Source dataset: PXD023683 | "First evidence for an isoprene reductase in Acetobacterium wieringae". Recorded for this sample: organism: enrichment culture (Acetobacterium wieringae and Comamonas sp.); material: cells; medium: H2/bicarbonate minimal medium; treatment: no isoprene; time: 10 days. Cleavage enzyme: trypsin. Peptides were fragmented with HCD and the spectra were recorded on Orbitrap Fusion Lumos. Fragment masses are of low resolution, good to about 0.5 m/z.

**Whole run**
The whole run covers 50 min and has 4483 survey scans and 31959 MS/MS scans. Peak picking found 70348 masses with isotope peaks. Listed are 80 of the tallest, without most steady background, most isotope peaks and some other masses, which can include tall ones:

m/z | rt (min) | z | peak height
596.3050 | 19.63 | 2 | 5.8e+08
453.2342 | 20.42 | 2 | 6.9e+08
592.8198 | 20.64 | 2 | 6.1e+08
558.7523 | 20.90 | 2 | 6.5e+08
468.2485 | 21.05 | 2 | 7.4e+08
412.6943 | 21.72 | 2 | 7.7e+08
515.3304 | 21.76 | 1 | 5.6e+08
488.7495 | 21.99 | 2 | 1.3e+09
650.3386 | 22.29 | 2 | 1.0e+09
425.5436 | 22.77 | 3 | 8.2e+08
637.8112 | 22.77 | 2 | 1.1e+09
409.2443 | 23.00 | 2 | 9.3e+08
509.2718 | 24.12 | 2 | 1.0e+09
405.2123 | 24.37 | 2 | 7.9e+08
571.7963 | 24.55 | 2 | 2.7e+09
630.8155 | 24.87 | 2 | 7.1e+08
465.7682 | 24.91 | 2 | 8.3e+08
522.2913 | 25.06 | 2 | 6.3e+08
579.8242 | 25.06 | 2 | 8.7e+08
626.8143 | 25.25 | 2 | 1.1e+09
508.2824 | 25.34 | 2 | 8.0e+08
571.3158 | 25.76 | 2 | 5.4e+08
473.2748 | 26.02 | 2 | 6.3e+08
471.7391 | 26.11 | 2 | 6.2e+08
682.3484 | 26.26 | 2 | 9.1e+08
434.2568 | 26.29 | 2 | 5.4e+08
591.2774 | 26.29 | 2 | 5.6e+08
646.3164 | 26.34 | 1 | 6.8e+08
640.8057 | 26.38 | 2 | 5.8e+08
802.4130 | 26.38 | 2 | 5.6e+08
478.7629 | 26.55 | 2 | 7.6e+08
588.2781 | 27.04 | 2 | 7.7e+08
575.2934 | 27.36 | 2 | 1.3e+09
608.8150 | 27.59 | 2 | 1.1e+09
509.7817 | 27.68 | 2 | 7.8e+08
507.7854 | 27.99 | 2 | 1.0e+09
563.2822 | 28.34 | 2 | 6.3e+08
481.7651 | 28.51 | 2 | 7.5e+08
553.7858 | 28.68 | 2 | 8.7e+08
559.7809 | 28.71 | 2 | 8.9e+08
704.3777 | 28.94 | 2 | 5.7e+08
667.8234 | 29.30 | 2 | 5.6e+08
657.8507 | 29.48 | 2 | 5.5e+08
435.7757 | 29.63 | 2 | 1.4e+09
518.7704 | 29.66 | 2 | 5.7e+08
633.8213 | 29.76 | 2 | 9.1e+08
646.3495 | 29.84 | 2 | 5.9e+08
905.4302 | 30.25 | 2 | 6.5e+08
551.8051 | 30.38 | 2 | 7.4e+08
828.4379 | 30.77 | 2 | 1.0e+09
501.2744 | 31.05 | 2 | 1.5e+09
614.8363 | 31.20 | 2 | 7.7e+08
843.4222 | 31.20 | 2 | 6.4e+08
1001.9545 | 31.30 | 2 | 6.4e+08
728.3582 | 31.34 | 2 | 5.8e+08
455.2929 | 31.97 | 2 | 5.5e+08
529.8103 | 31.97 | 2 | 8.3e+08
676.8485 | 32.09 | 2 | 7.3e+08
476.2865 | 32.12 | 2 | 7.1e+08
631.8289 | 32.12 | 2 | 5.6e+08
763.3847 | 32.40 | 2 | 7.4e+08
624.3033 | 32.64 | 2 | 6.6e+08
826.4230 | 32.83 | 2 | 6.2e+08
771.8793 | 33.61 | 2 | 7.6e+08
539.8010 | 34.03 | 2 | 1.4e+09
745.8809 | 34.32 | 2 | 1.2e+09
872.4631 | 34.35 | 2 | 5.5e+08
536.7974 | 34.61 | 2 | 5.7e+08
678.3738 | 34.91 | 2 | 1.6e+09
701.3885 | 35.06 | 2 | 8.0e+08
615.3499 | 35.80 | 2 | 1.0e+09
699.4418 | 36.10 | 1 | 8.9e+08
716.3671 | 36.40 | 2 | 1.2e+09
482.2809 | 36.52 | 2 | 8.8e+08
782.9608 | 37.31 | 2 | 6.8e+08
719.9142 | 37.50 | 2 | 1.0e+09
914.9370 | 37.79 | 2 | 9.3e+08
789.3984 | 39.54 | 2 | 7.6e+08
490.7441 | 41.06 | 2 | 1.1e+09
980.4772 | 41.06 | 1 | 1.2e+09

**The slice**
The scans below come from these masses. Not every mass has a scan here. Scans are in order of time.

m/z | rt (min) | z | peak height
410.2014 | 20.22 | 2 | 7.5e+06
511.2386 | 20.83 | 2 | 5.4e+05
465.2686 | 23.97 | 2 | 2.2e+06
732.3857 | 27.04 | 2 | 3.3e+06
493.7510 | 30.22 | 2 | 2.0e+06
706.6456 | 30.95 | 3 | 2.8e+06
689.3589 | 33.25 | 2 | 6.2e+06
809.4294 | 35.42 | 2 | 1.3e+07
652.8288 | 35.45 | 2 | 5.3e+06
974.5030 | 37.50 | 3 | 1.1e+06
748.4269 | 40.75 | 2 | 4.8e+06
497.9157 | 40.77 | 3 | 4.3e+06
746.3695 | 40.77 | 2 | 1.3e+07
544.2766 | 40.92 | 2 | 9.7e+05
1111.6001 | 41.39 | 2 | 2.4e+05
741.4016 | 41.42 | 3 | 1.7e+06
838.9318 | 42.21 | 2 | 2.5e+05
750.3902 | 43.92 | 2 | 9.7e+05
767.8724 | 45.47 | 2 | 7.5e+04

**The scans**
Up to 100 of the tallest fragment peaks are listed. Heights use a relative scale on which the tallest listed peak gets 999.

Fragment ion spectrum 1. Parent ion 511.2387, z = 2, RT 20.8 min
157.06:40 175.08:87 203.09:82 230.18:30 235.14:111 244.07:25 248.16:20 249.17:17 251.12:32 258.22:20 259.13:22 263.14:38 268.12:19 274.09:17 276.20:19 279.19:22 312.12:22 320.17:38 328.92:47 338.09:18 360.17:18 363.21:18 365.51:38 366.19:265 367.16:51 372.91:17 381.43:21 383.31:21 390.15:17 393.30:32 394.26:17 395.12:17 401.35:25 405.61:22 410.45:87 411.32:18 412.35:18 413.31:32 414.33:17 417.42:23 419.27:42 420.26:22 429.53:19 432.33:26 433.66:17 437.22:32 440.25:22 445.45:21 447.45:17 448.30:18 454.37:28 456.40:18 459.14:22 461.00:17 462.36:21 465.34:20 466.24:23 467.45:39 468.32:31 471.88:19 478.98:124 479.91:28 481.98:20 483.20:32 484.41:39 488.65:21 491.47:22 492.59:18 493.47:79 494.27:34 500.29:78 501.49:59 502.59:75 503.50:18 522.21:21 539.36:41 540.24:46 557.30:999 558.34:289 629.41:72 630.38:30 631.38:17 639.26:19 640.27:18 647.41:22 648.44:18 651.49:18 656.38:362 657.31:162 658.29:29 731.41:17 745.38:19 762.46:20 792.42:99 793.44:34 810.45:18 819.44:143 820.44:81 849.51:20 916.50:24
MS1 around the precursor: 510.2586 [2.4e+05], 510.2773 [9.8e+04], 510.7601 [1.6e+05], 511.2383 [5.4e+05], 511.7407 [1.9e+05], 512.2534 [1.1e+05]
Explained peaks:
  557.30 y5
  656.38 y6
  558.34 y5+i
  366.19 b3
  657.31 y6+i
  819.44 y7
  410.45 y7^2
  175.08 a2 or y1
  203.09 b2
  820.44 y7+i
  500.29 y4
  367.16 b3+i
  540.24 y5-NH3
  539.36 y5-H2O
  413.31 y3
  437.22 a4
  916.50 y8-H2O
  312.12 y2
  522.21 b5
  465.34 b4
Leading candidate: SDYVGSTHR, 0.99

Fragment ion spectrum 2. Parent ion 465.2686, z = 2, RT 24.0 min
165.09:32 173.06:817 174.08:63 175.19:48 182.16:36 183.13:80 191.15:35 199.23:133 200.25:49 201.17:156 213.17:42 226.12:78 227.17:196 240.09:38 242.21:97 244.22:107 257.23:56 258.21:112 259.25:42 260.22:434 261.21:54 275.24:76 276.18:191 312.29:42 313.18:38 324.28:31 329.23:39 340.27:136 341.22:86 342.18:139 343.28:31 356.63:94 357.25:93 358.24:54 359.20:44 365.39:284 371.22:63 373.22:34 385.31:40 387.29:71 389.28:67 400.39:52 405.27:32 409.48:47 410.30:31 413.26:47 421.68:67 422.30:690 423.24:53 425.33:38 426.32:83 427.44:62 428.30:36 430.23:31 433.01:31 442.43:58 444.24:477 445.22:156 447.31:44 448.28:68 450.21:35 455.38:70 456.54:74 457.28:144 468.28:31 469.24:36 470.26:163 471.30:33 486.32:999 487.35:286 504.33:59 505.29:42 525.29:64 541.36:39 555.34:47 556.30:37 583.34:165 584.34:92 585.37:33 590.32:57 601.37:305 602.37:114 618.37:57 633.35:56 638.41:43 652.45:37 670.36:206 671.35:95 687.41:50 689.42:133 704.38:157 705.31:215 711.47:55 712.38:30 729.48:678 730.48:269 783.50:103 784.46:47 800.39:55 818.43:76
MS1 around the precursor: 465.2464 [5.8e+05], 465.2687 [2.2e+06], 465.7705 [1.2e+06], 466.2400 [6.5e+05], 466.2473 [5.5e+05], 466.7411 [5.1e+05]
Explained peaks:
  486.32 y4
  173.06 a2
  729.48 y6
  444.24 b4
  260.22 y2
  601.37 y5
  487.35 y4+i
  365.39 y6^2
  730.48 y6+i
  670.36 b6
  583.34 y5-H2O
  445.22 b4+i
  201.17 b2
  602.37 y5+i
  783.50 b7
  242.21 y2-H2O
  671.35 b6+i
  426.32 b4-H2O
  183.13 b2-H2O
  389.28 y3
  371.22 y3-H2O
  711.47 y6-H2O
  784.46 b7+i
  312.29 b3-NH3
  329.23 b3
  541.36 b5
  652.45 b6-H2O
  468.28 y4-H2O
Leading candidate: SLKDPEIK, 0.99

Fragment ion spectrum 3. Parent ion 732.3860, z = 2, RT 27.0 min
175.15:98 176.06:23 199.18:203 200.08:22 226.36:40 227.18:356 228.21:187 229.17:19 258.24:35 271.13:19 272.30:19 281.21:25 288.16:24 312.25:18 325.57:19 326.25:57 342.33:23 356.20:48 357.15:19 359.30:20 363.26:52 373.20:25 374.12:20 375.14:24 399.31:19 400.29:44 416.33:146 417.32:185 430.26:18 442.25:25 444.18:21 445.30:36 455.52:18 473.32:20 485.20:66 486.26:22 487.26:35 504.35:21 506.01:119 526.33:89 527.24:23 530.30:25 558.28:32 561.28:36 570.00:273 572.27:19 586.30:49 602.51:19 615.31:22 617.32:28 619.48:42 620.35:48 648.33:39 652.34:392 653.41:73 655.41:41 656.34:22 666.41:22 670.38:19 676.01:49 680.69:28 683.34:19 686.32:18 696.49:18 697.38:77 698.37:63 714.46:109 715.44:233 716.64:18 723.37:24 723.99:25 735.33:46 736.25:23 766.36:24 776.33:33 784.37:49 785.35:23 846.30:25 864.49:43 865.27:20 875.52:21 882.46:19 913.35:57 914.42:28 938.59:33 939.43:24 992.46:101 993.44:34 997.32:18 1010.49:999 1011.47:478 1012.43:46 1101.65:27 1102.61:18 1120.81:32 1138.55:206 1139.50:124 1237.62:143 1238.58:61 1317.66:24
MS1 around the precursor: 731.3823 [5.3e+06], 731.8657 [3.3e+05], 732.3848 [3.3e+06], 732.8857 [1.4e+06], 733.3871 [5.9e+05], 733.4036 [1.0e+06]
Explained peaks:
  1010.49 y8
  1011.47 y8+i
  227.18 b2
  570.00 y9^2
  1138.55 y9
  199.18 a2
  1237.62 y10
  1139.50 y9+i
  506.01 y8^2
  992.46 y8-H2O
  526.33 y4
  1238.58 y10+i
  326.25 b3
  913.35 y7
  363.26 y3
  784.37 y6
  655.41 y5
  258.24 y2-H2O
  938.59 b8
  914.42 y7+i
  1101.65 b9
  939.43 b8+i
  766.36 y6-H2O
  1317.66 b11
  527.24 y4+i
  785.35 y6+i
  656.34 y5+i
  1102.61 b9+i
Leading candidate: LLVKPEEEYSEK, 0.99

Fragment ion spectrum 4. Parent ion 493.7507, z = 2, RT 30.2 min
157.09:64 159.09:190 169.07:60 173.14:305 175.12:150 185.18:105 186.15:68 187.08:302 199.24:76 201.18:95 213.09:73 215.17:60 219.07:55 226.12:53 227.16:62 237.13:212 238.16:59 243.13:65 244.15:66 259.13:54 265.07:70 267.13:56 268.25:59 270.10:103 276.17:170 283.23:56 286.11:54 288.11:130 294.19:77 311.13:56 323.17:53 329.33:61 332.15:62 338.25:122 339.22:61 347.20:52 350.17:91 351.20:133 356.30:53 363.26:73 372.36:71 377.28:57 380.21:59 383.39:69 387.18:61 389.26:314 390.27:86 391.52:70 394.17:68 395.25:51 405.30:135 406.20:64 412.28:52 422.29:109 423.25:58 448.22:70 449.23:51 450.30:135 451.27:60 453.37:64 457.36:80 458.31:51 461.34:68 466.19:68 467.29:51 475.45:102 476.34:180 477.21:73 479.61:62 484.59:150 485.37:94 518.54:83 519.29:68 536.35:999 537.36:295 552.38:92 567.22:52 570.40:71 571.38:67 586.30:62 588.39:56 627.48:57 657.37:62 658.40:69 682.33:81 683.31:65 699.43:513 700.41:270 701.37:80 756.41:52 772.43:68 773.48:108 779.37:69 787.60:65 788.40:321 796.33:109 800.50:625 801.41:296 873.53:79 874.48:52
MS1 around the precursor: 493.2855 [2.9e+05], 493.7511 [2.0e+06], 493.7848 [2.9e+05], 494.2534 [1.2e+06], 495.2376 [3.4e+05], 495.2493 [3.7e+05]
Explained peaks:
  536.35 y4
  800.50 y6
  699.43 y5
  389.26 y3
  187.08 b2
  801.41 y6+i
  537.36 y4+i
  700.41 y5+i
  159.09 a2
  276.17 y2
  175.12 y1
  484.59 parent-H2O^2
  288.11 b3
  270.10 b3-H2O
  350.17 y5^2
  390.27 y3+i
  682.33 y5-NH3
  519.29 y4-NH3
  157.09 y1-H2O
  169.07 b2-H2O
  259.13 y2-NH3
Leading candidate: GETYFITR, 0.95

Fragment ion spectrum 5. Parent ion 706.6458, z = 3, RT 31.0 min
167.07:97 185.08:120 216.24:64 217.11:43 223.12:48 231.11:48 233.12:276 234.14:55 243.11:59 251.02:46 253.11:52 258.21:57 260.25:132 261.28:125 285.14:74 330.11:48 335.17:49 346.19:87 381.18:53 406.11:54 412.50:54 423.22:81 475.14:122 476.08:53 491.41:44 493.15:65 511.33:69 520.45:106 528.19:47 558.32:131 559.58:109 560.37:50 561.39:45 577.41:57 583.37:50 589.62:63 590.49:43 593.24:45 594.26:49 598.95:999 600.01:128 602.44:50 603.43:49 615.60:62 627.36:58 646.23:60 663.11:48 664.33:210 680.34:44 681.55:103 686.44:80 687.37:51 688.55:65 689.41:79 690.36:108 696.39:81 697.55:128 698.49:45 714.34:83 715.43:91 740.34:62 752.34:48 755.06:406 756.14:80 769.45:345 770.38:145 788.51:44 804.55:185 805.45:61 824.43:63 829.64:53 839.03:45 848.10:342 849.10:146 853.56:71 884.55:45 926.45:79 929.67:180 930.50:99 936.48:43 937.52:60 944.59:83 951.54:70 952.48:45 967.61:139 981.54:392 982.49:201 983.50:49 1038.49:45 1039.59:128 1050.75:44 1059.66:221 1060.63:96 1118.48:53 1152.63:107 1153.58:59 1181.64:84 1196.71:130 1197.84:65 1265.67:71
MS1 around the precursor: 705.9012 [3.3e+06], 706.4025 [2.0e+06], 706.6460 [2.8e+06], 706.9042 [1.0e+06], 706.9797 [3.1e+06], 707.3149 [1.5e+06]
Explained peaks:
  755.06 y13^2
  981.54 y9
  769.45 y7
  848.10 y15^2
  233.12 a2
  804.55 y14^2
  929.67 y16^2
  770.38 y7+i
  558.32 y5
  681.55 y12^2
  346.19 y3
  511.33 b4
  243.11 b2-H2O
  258.21 y2-NH3
  1118.48 y10
  829.64 b14^2
  884.55 y8
  491.41 y9^2
Leading candidate: EMYSVFNEHPDPNPDAQK, 0.99

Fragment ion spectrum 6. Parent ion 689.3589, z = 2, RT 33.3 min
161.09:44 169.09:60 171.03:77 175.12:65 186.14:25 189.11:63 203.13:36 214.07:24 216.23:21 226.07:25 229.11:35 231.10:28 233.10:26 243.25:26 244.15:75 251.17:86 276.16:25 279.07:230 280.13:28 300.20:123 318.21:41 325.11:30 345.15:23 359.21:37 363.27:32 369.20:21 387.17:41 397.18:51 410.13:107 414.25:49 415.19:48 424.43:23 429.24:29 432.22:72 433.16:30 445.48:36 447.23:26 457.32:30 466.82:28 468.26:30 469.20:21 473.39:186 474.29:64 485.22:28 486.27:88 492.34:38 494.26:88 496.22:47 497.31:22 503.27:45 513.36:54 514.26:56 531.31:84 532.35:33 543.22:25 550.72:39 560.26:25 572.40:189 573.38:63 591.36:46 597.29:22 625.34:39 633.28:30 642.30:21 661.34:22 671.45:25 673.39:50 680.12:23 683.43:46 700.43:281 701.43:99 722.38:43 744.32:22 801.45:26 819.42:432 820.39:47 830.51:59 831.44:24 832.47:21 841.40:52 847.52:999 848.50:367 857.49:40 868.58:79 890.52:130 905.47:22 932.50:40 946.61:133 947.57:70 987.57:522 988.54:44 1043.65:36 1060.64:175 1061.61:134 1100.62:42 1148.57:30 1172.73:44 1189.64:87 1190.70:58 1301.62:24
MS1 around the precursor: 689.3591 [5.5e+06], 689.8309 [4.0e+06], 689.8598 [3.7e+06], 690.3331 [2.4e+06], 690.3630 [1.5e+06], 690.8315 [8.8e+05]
Explained peaks:
  847.52 y7
  848.50 y7+i
  700.43 y6
  572.40 y5
  473.39 y4
  1060.64 y9
  1061.61 y9+i
  946.61 y8
  300.20 b3-H2O
  701.43 y6+i
  1189.64 y10
  531.31 b5
  171.03 b2-H2O
  432.22 b4
  947.57 y8+i
  175.12 y1
  474.29 y4+i
  573.38 y5+i
  189.11 b2
  830.51 y7-NH3
  1190.70 y10+i
  514.26 b5-NH3
  513.36 b5-H2O
  414.25 b4-H2O
  683.43 y6-NH3
  503.27 a5
  161.09 a2
  318.21 b3
  359.21 y3
  1043.65 y9-NH3
  532.35 b5+i
  831.44 y7-NH3+i
  661.34 b6-NH3
  905.47 b8
Leading candidate: STENVFQVNAIR, 0.99

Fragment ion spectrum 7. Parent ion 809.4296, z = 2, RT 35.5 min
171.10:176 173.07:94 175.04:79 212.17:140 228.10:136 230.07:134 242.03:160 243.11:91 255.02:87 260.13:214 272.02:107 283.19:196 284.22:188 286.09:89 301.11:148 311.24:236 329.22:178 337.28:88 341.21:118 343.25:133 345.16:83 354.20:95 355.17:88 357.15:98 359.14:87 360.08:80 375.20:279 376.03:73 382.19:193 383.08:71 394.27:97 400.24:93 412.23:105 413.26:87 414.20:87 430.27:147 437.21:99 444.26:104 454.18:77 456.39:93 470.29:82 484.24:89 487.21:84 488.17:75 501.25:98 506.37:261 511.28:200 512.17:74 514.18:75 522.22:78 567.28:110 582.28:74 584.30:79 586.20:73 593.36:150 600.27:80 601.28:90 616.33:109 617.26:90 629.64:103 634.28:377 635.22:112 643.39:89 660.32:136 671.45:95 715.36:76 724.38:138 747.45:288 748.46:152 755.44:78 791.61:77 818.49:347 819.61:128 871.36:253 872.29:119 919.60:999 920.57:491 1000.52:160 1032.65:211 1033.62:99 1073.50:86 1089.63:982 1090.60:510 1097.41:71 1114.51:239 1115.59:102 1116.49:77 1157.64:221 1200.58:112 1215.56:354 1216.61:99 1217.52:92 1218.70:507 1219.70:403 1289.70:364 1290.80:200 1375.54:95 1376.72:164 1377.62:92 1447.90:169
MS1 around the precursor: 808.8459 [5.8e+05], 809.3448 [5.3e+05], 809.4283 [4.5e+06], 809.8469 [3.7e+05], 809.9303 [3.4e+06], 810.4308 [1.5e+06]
Explained peaks:
  919.60 y8
  1089.63 y10
  1090.60 y10+i
  1218.70 y11
  920.57 y8+i
  1219.70 y11+i
  634.28 y5
  1289.70 y12
  818.49 y7
  747.45 y6
  375.20 y3
  506.37 y4
  311.24 b4-H2O
  260.13 y2
  1032.65 y9
  511.28 b6-H2O
  1290.80 y12+i
  382.19 b5-H2O
  329.22 b4
  171.10 b2
  1447.90 y14
  748.46 y6+i
  724.38 y14^2
  228.10 b3
  819.61 y7+i
  635.22 y5+i
  616.33 y5-H2O
  1033.62 y9+i
  501.25 a6
  671.45 a8
  400.24 b5
  715.36 y14-H2O^2
  512.17 b6-H2O+i
  586.20 b7
  376.03 y3+i
  383.08 b5-H2O+i
Leading candidate: VAGTAEGITAIQMDIK, 0.99

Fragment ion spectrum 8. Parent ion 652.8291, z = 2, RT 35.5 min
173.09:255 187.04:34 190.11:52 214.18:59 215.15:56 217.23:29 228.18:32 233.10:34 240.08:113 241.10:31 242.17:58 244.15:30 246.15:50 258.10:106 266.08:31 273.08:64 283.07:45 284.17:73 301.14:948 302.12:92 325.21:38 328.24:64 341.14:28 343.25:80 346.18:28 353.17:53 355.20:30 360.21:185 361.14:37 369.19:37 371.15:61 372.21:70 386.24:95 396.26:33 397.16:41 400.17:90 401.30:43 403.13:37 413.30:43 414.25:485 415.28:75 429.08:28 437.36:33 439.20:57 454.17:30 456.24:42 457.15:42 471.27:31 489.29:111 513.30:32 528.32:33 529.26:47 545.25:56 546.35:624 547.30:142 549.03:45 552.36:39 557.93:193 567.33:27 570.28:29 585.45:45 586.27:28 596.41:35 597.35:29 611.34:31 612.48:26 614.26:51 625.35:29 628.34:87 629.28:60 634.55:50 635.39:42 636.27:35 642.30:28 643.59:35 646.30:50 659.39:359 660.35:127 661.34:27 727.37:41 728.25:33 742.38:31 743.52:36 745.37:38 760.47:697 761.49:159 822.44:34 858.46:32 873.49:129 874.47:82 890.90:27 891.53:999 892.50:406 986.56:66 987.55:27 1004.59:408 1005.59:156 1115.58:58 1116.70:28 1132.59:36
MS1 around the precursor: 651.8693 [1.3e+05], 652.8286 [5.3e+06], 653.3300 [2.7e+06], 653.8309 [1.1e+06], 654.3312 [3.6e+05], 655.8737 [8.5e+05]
Explained peaks:
  891.53 y8
  301.14 b2
  760.47 y7
  546.35 y5
  414.25 b3
  1004.59 y9
  892.50 y8+i
  659.39 y6
  173.09 b1
  557.93 y10-H2O^2
  360.21 y3
  761.49 y7+i
  1005.59 y9+i
  547.30 y5+i
  873.49 y8-H2O
  660.35 y6+i
  489.29 y4
  386.24 a3
  628.34 b5-H2O
  343.25 y3-NH3
  415.28 b3+i
  284.17 b2-NH3
  986.56 y9-H2O
  273.08 a2
  1115.58 y10-NH3
  545.25 b4
  646.30 b5
  246.15 y2
  529.26 y5-NH3
  283.07 b2-H2O
  397.16 b3-NH3
  361.14 y3+i
  1132.59 y10
  396.26 b3-H2O
  228.18 y2-H2O
  471.27 y4-H2O
  1116.70 y10-NH3+i
Leading candidate: [Carbamyl]-EQIMTIGENVK, 0.90

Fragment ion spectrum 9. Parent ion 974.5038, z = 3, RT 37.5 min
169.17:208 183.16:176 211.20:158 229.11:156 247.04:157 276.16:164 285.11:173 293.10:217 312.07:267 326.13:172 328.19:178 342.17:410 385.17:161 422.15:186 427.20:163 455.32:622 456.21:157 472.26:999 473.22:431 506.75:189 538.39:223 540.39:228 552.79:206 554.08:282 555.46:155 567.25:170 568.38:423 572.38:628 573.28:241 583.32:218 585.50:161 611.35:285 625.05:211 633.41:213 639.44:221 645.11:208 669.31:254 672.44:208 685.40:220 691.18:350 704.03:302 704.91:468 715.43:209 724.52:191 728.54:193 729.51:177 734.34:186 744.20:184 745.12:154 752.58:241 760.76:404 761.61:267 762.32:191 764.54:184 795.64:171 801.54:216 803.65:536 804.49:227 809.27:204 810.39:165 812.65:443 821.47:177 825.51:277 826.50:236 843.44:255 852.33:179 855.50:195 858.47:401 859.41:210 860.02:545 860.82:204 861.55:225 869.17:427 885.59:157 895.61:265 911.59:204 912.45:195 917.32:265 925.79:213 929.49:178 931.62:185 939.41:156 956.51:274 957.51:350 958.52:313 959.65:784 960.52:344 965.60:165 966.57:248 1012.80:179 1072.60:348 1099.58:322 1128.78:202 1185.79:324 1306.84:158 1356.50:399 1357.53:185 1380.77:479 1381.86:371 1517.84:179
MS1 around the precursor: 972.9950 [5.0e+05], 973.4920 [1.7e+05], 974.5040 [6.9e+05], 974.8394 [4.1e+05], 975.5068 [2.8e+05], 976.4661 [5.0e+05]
Explained peaks:
  472.26 y4
  959.65 y9
  860.02 b17-H2O^2
  473.22 y4+i
  869.17 b17^2
  568.38 y5-NH3
  760.76 b15^2
  858.47 y8
  1356.50 y26^2
  1072.60 y10
  960.52 y9+i
  1185.79 y11
  1099.58 y21^2
  611.35 b6
  825.51 b16^2
  895.61 y17^2
  583.32 a6
  801.54 y7
  925.79 b18^2
  859.41 y8+i
  672.44 y6
  724.52 b7
  183.16 a2
  276.16 y2
  585.50 y5
  1306.84 y25^2
  211.20 b2
Leading candidate: IPVDGEILTGHSSVDESLLTGESLPVEK, 0.99

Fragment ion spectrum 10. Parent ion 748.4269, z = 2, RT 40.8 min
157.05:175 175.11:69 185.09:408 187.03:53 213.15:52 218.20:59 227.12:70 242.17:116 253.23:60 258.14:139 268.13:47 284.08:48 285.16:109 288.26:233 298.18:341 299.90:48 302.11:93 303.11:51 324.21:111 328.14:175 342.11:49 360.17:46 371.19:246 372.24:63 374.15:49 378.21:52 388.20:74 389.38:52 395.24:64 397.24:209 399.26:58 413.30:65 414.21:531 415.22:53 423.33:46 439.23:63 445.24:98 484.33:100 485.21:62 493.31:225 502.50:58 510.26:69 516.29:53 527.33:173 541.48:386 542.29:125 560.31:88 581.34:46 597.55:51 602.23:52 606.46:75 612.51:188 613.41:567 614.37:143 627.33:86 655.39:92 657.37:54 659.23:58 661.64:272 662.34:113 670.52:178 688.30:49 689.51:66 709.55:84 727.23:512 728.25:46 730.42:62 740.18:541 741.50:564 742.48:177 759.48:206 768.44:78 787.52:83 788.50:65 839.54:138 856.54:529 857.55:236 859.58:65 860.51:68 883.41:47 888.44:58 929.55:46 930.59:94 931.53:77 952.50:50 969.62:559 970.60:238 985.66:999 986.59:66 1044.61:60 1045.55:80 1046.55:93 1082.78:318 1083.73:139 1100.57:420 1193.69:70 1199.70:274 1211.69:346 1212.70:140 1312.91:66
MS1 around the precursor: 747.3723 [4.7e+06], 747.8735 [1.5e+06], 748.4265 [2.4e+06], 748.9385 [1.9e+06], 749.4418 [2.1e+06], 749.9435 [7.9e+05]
Explained peaks:
  613.41 y5
  741.50 y6
  969.62 y8
  414.21 b3
  856.54 y7
  1211.69 y10
  1082.78 y9
  661.64 b11^2 or y11-H2O^2
  371.19 y6^2
  970.60 y8+i
  857.55 y7+i
  288.26 y2
  397.24 b3-NH3
  670.52 y11^2
  742.48 y6+i
  157.05 b1
  527.33 b4
  614.37 y5+i
  1212.70 y10+i
  1083.73 y9+i
  839.54 y7-NH3
  285.16 b2
  606.46 y10^2
  1193.69 y10-H2O
  510.26 b4-NH3
  175.11 y1
  399.26 y3-H2O
  516.29 y4
  415.22 b3+i
  268.13 b2-NH3
  883.41 b7
Leading candidate: [Carbamyl]-LQELLDKPVELR, 0.85

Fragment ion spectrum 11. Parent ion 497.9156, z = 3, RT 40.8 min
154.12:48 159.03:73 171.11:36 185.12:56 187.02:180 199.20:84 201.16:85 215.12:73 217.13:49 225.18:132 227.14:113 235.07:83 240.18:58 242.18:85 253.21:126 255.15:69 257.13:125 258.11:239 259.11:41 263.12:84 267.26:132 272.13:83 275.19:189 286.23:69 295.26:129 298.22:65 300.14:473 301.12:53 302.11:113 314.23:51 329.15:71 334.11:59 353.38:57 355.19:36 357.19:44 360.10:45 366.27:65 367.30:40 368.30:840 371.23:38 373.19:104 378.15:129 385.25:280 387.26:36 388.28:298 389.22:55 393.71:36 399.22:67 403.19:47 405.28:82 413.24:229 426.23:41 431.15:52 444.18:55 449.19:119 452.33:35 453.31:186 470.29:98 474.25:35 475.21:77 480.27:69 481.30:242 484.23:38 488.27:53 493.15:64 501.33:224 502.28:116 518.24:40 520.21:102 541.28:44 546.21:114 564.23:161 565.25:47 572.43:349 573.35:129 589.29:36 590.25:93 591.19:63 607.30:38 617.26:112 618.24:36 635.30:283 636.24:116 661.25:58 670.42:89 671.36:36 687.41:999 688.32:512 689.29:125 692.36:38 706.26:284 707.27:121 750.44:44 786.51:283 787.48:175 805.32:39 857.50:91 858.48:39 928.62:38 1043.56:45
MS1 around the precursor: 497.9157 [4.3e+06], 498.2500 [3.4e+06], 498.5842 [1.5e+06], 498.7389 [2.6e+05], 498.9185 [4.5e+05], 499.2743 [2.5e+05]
Explained peaks:
  687.41 y6
  688.32 y6+i
  572.43 y5
  388.28 y3
  706.26 b7
  635.30 b6
  786.51 y7
  501.33 y4
  275.19 y2
  187.02 b2
  787.48 y7+i
  564.23 b5
  573.35 y5+i
  707.27 b7+i
  449.19 b4
  636.24 b6+i
  546.21 b5-H2O
  302.11 b3
  617.26 b6-H2O
  857.50 y8
  670.42 y6-NH3
  389.22 y3+i
  431.15 b4-H2O
  565.25 b5+i
  403.19 b8^2
  1043.56 y10
  805.32 b8
  858.48 y8+i
  928.62 y9
  371.23 y3-NH3
  618.24 b6-H2O+i
  671.36 y6-NH3+i
Leading candidate: ADDFDAAVDALLQK, 0.99

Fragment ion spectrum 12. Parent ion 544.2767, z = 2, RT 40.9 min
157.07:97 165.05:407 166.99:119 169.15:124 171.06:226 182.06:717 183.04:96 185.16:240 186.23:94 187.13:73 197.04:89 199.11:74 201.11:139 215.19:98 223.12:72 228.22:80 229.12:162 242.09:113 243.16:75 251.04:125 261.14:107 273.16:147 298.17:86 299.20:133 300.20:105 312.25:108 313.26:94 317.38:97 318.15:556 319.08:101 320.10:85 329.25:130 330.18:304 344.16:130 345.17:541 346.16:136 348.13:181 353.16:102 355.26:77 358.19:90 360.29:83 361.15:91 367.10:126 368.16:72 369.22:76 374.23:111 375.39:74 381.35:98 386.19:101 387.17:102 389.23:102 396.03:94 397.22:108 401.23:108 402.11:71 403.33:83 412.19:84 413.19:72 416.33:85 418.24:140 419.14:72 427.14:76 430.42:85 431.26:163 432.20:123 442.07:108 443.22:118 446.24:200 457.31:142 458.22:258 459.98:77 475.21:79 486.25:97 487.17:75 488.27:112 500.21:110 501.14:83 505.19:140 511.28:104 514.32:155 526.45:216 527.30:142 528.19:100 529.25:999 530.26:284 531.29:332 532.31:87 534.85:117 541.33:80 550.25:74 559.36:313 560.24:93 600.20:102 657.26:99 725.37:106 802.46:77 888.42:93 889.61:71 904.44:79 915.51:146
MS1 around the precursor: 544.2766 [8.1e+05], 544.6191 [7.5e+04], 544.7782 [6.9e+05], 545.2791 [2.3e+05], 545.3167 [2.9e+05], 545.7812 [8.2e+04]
Explained peaks:
  529.25 y4
  182.06 y1
  318.15 b3
  345.17 y2
  559.36 b6
  530.26 y4+i
  171.06 b2
  431.26 b4
  432.20 y3
  488.27 b5
  725.37 b8-H2O
  600.20 y5
  657.26 y6
  888.42 b9-H2O
  560.24 b6+i
  541.33 b6-H2O
Leading candidate: GLFLGAPSYY, 0.99

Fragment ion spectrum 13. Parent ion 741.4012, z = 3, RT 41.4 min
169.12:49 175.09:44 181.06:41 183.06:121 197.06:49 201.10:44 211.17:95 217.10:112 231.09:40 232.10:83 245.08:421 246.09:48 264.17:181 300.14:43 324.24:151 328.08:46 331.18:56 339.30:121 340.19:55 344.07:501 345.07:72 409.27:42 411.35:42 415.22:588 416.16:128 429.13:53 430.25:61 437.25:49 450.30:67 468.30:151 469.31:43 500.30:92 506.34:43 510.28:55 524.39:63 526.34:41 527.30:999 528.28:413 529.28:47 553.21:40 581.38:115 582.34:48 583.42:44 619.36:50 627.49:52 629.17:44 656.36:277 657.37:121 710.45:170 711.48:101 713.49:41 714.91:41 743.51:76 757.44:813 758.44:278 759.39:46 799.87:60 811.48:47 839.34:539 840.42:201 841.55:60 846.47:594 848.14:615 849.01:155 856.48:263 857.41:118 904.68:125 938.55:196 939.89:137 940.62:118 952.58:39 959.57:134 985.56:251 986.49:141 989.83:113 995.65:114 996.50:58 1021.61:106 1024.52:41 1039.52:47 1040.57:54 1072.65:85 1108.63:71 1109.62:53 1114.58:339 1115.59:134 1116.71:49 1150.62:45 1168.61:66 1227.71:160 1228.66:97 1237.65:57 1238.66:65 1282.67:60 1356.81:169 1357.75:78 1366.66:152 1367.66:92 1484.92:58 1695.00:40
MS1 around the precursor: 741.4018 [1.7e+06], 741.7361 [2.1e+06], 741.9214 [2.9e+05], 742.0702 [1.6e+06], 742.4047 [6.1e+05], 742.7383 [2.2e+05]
Explained peaks:
  527.30 y5
  757.44 y7
  848.14 y15^2
  415.22 b4
  344.07 b3
  245.08 b2
  1114.58 y10
  758.44 y7+i
  656.36 y6
  856.48 y8
  985.56 y9
  264.17 y5^2
  710.45 a7
  1356.81 y12
  1227.71 y11
  1366.66 b12
  986.49 y9+i
  939.89 y17^2
  1115.59 y10+i
  416.16 b4+i
  904.68 y16^2
  657.37 y6+i
  857.41 y8+i
  995.65 b9
  989.83 y18^2
  217.10 a2
  1228.66 y11+i
  500.30 a5
  1367.66 b12+i
  232.10 y2
  1357.75 y12+i
  1108.63 b10
  430.25 y4
  1484.92 y13
  996.50 b9+i
  1237.65 b11
  331.18 y3
  1109.62 b10+i
  619.36 b11^2
  175.09 y1
  1024.52 b19^2
  1695.00 y15
Leading candidate: DEVAIPLKEIEEVTEPVVGR, 0.99

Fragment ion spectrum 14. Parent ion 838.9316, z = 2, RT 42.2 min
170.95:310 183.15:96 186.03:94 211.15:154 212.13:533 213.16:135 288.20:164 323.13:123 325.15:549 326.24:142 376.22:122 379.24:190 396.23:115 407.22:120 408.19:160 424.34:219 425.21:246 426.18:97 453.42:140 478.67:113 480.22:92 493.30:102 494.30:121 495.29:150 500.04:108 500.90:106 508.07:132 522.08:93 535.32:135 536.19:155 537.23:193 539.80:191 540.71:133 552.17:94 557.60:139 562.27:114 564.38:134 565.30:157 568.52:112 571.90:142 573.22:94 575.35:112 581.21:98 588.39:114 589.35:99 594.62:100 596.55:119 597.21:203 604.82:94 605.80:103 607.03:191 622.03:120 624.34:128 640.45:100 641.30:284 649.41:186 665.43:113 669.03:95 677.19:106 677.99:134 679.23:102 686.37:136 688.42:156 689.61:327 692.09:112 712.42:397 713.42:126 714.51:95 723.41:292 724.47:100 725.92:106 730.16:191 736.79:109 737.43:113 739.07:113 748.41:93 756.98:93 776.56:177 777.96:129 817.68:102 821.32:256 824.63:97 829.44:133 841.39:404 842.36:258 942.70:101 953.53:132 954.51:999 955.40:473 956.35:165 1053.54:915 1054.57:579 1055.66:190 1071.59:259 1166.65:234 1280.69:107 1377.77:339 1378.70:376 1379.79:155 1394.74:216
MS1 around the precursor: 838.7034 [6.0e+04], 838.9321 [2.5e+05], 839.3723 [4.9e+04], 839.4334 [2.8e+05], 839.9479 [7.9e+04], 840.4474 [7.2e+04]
Explained peaks:
  954.51 y8
  1053.54 y9
  1054.57 y9+i
  955.40 y8+i
  841.39 y7
  712.42 y6
  1377.77 y12
  689.61 y12^2
  170.95 b2
  723.41 b7
  641.30 y5
  842.36 y7+i
  425.21 y3
  1166.65 y10
  379.24 b4-H2O
  408.19 y3-NH3
  624.34 b6
  713.42 y6+i
  494.30 b5-NH3
  407.22 y3-H2O
  1280.69 y11
  493.30 b5-H2O
  724.47 b7+i
  426.18 y3+i
Leading candidate: GLEPNIVIEATDFMK, 0.99

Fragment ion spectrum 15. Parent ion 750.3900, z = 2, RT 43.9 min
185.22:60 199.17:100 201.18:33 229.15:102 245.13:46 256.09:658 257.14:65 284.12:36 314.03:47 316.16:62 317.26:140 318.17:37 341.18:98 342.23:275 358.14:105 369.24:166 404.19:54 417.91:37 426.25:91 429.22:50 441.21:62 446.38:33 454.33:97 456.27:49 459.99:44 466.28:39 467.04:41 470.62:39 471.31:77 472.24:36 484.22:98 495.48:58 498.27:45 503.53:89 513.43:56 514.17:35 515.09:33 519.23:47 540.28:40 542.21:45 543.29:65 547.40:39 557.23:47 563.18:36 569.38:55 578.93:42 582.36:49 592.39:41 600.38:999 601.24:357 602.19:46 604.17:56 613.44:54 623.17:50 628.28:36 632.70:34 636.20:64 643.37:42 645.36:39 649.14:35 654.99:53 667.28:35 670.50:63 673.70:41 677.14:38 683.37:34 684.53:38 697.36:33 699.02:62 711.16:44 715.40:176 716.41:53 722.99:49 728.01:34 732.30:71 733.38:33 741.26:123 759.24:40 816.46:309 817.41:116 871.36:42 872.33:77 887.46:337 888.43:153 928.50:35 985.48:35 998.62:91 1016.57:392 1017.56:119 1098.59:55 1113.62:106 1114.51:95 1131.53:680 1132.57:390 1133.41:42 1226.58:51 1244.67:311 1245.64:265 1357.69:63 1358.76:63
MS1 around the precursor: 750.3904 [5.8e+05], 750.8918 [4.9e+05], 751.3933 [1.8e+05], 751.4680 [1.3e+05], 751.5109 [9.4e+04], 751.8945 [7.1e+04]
Explained peaks:
  600.38 y5
  1131.53 y10
  256.09 b2
  1016.57 y9
  1132.57 y10+i
  601.24 y5+i
  887.46 y8
  1244.67 y11
  816.46 y7
  1245.64 y11+i
  715.40 y6
  369.24 b3
  888.43 y8+i
  317.26 y3
  741.26 parent-H2O^2
  1017.56 y9+i
  817.41 y7+i
  1113.62 y10-H2O
  358.14 y6^2
  484.22 b4
  341.18 a3
  998.62 y9-H2O
  1357.69 y12
  1358.76 y12+i
  613.44 b5
  716.41 y6+i
  1226.58 y11-H2O
  456.27 a4
  582.36 y5-H2O
  466.28 b4-H2O
  697.36 y6-H2O
Leading candidate: [Carbamyl]-VILDEATDPWGIK, 0.80

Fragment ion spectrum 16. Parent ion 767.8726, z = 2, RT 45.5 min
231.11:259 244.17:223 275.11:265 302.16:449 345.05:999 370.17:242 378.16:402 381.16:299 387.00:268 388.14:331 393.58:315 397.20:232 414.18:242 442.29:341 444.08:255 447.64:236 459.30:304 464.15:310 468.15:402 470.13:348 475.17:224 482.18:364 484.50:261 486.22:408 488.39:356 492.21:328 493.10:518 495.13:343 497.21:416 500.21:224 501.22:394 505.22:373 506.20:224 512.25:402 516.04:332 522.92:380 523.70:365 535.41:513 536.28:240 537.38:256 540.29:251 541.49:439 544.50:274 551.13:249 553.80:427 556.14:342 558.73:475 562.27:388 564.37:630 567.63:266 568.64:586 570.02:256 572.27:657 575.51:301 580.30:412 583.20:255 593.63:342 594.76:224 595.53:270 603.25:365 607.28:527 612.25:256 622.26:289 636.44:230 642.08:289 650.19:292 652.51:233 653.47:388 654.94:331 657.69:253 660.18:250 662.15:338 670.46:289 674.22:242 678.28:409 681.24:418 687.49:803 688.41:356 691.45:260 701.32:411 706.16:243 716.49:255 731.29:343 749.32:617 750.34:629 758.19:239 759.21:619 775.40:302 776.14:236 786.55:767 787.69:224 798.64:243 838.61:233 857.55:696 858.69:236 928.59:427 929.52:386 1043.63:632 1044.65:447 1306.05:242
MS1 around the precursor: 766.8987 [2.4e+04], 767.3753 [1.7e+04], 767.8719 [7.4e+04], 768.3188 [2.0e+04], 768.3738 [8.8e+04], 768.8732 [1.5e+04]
Relative to scan 11, this peptide measures about 43.01 Da heavier. Recurring here: scan 11's y2, y5, y6, y7, y8, y9 and y10. Shifted by that mass: scan 11's b3 to 345.05, b4 to 492.21, b5 to 607.28, b6 to 678.28, b7 to 749.32.
Explained peaks:
  345.05 b3
  687.49 y6
  786.55 y7
  857.55 y8
  572.27 y5
  1043.63 y10
  759.21 parent-H2O^2
  749.32 b7
  607.28 b5
  1044.65 y10+i
  928.59 y9
  678.28 b6
  653.47 y12^2
  688.41 y6+i
  731.29 b7-H2O
  492.21 b4
  650.19 a6
  670.46 y6-NH3
  275.11 y2
  660.18 b6-H2O
  858.69 y8+i
  787.69 y7+i
Leading candidate: [Carbamyl]-ADDFDAAVDALLQK, 0.65

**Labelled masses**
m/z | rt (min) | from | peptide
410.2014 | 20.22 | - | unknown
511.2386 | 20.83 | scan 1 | SDYVGSTHR
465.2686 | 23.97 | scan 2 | SLKDPEIK
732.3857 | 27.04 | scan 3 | LLVKPEEEYSEK
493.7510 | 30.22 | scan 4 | GETYFITR
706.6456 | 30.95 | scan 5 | EMYSVFNEHPDPNPDAQK
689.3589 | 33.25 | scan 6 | STENVFQVNAIR
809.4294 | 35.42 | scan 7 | VAGTAEGITAIQMDIK
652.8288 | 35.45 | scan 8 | [Carbamyl]-EQIMTIGENVK
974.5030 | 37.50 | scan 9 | IPVDGEILTGHSSVDESLLTGESLPVEK
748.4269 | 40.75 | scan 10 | [Carbamyl]-LQELLDKPVELR
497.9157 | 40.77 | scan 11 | ADDFDAAVDALLQK
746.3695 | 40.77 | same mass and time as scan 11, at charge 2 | ADDFDAAVDALLQK
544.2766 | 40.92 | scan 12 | GLFLGAPSYY
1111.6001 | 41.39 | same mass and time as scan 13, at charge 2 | DEVAIPLKEIEEVTEPVVGR
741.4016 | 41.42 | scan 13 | DEVAIPLKEIEEVTEPVVGR
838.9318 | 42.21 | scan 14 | GLEPNIVIEATDFMK
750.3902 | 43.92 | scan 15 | [Carbamyl]-VILDEATDPWGIK (uncertain)
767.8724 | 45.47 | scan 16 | [Carbamyl]-ADDFDAAVDALLQK (uncertain)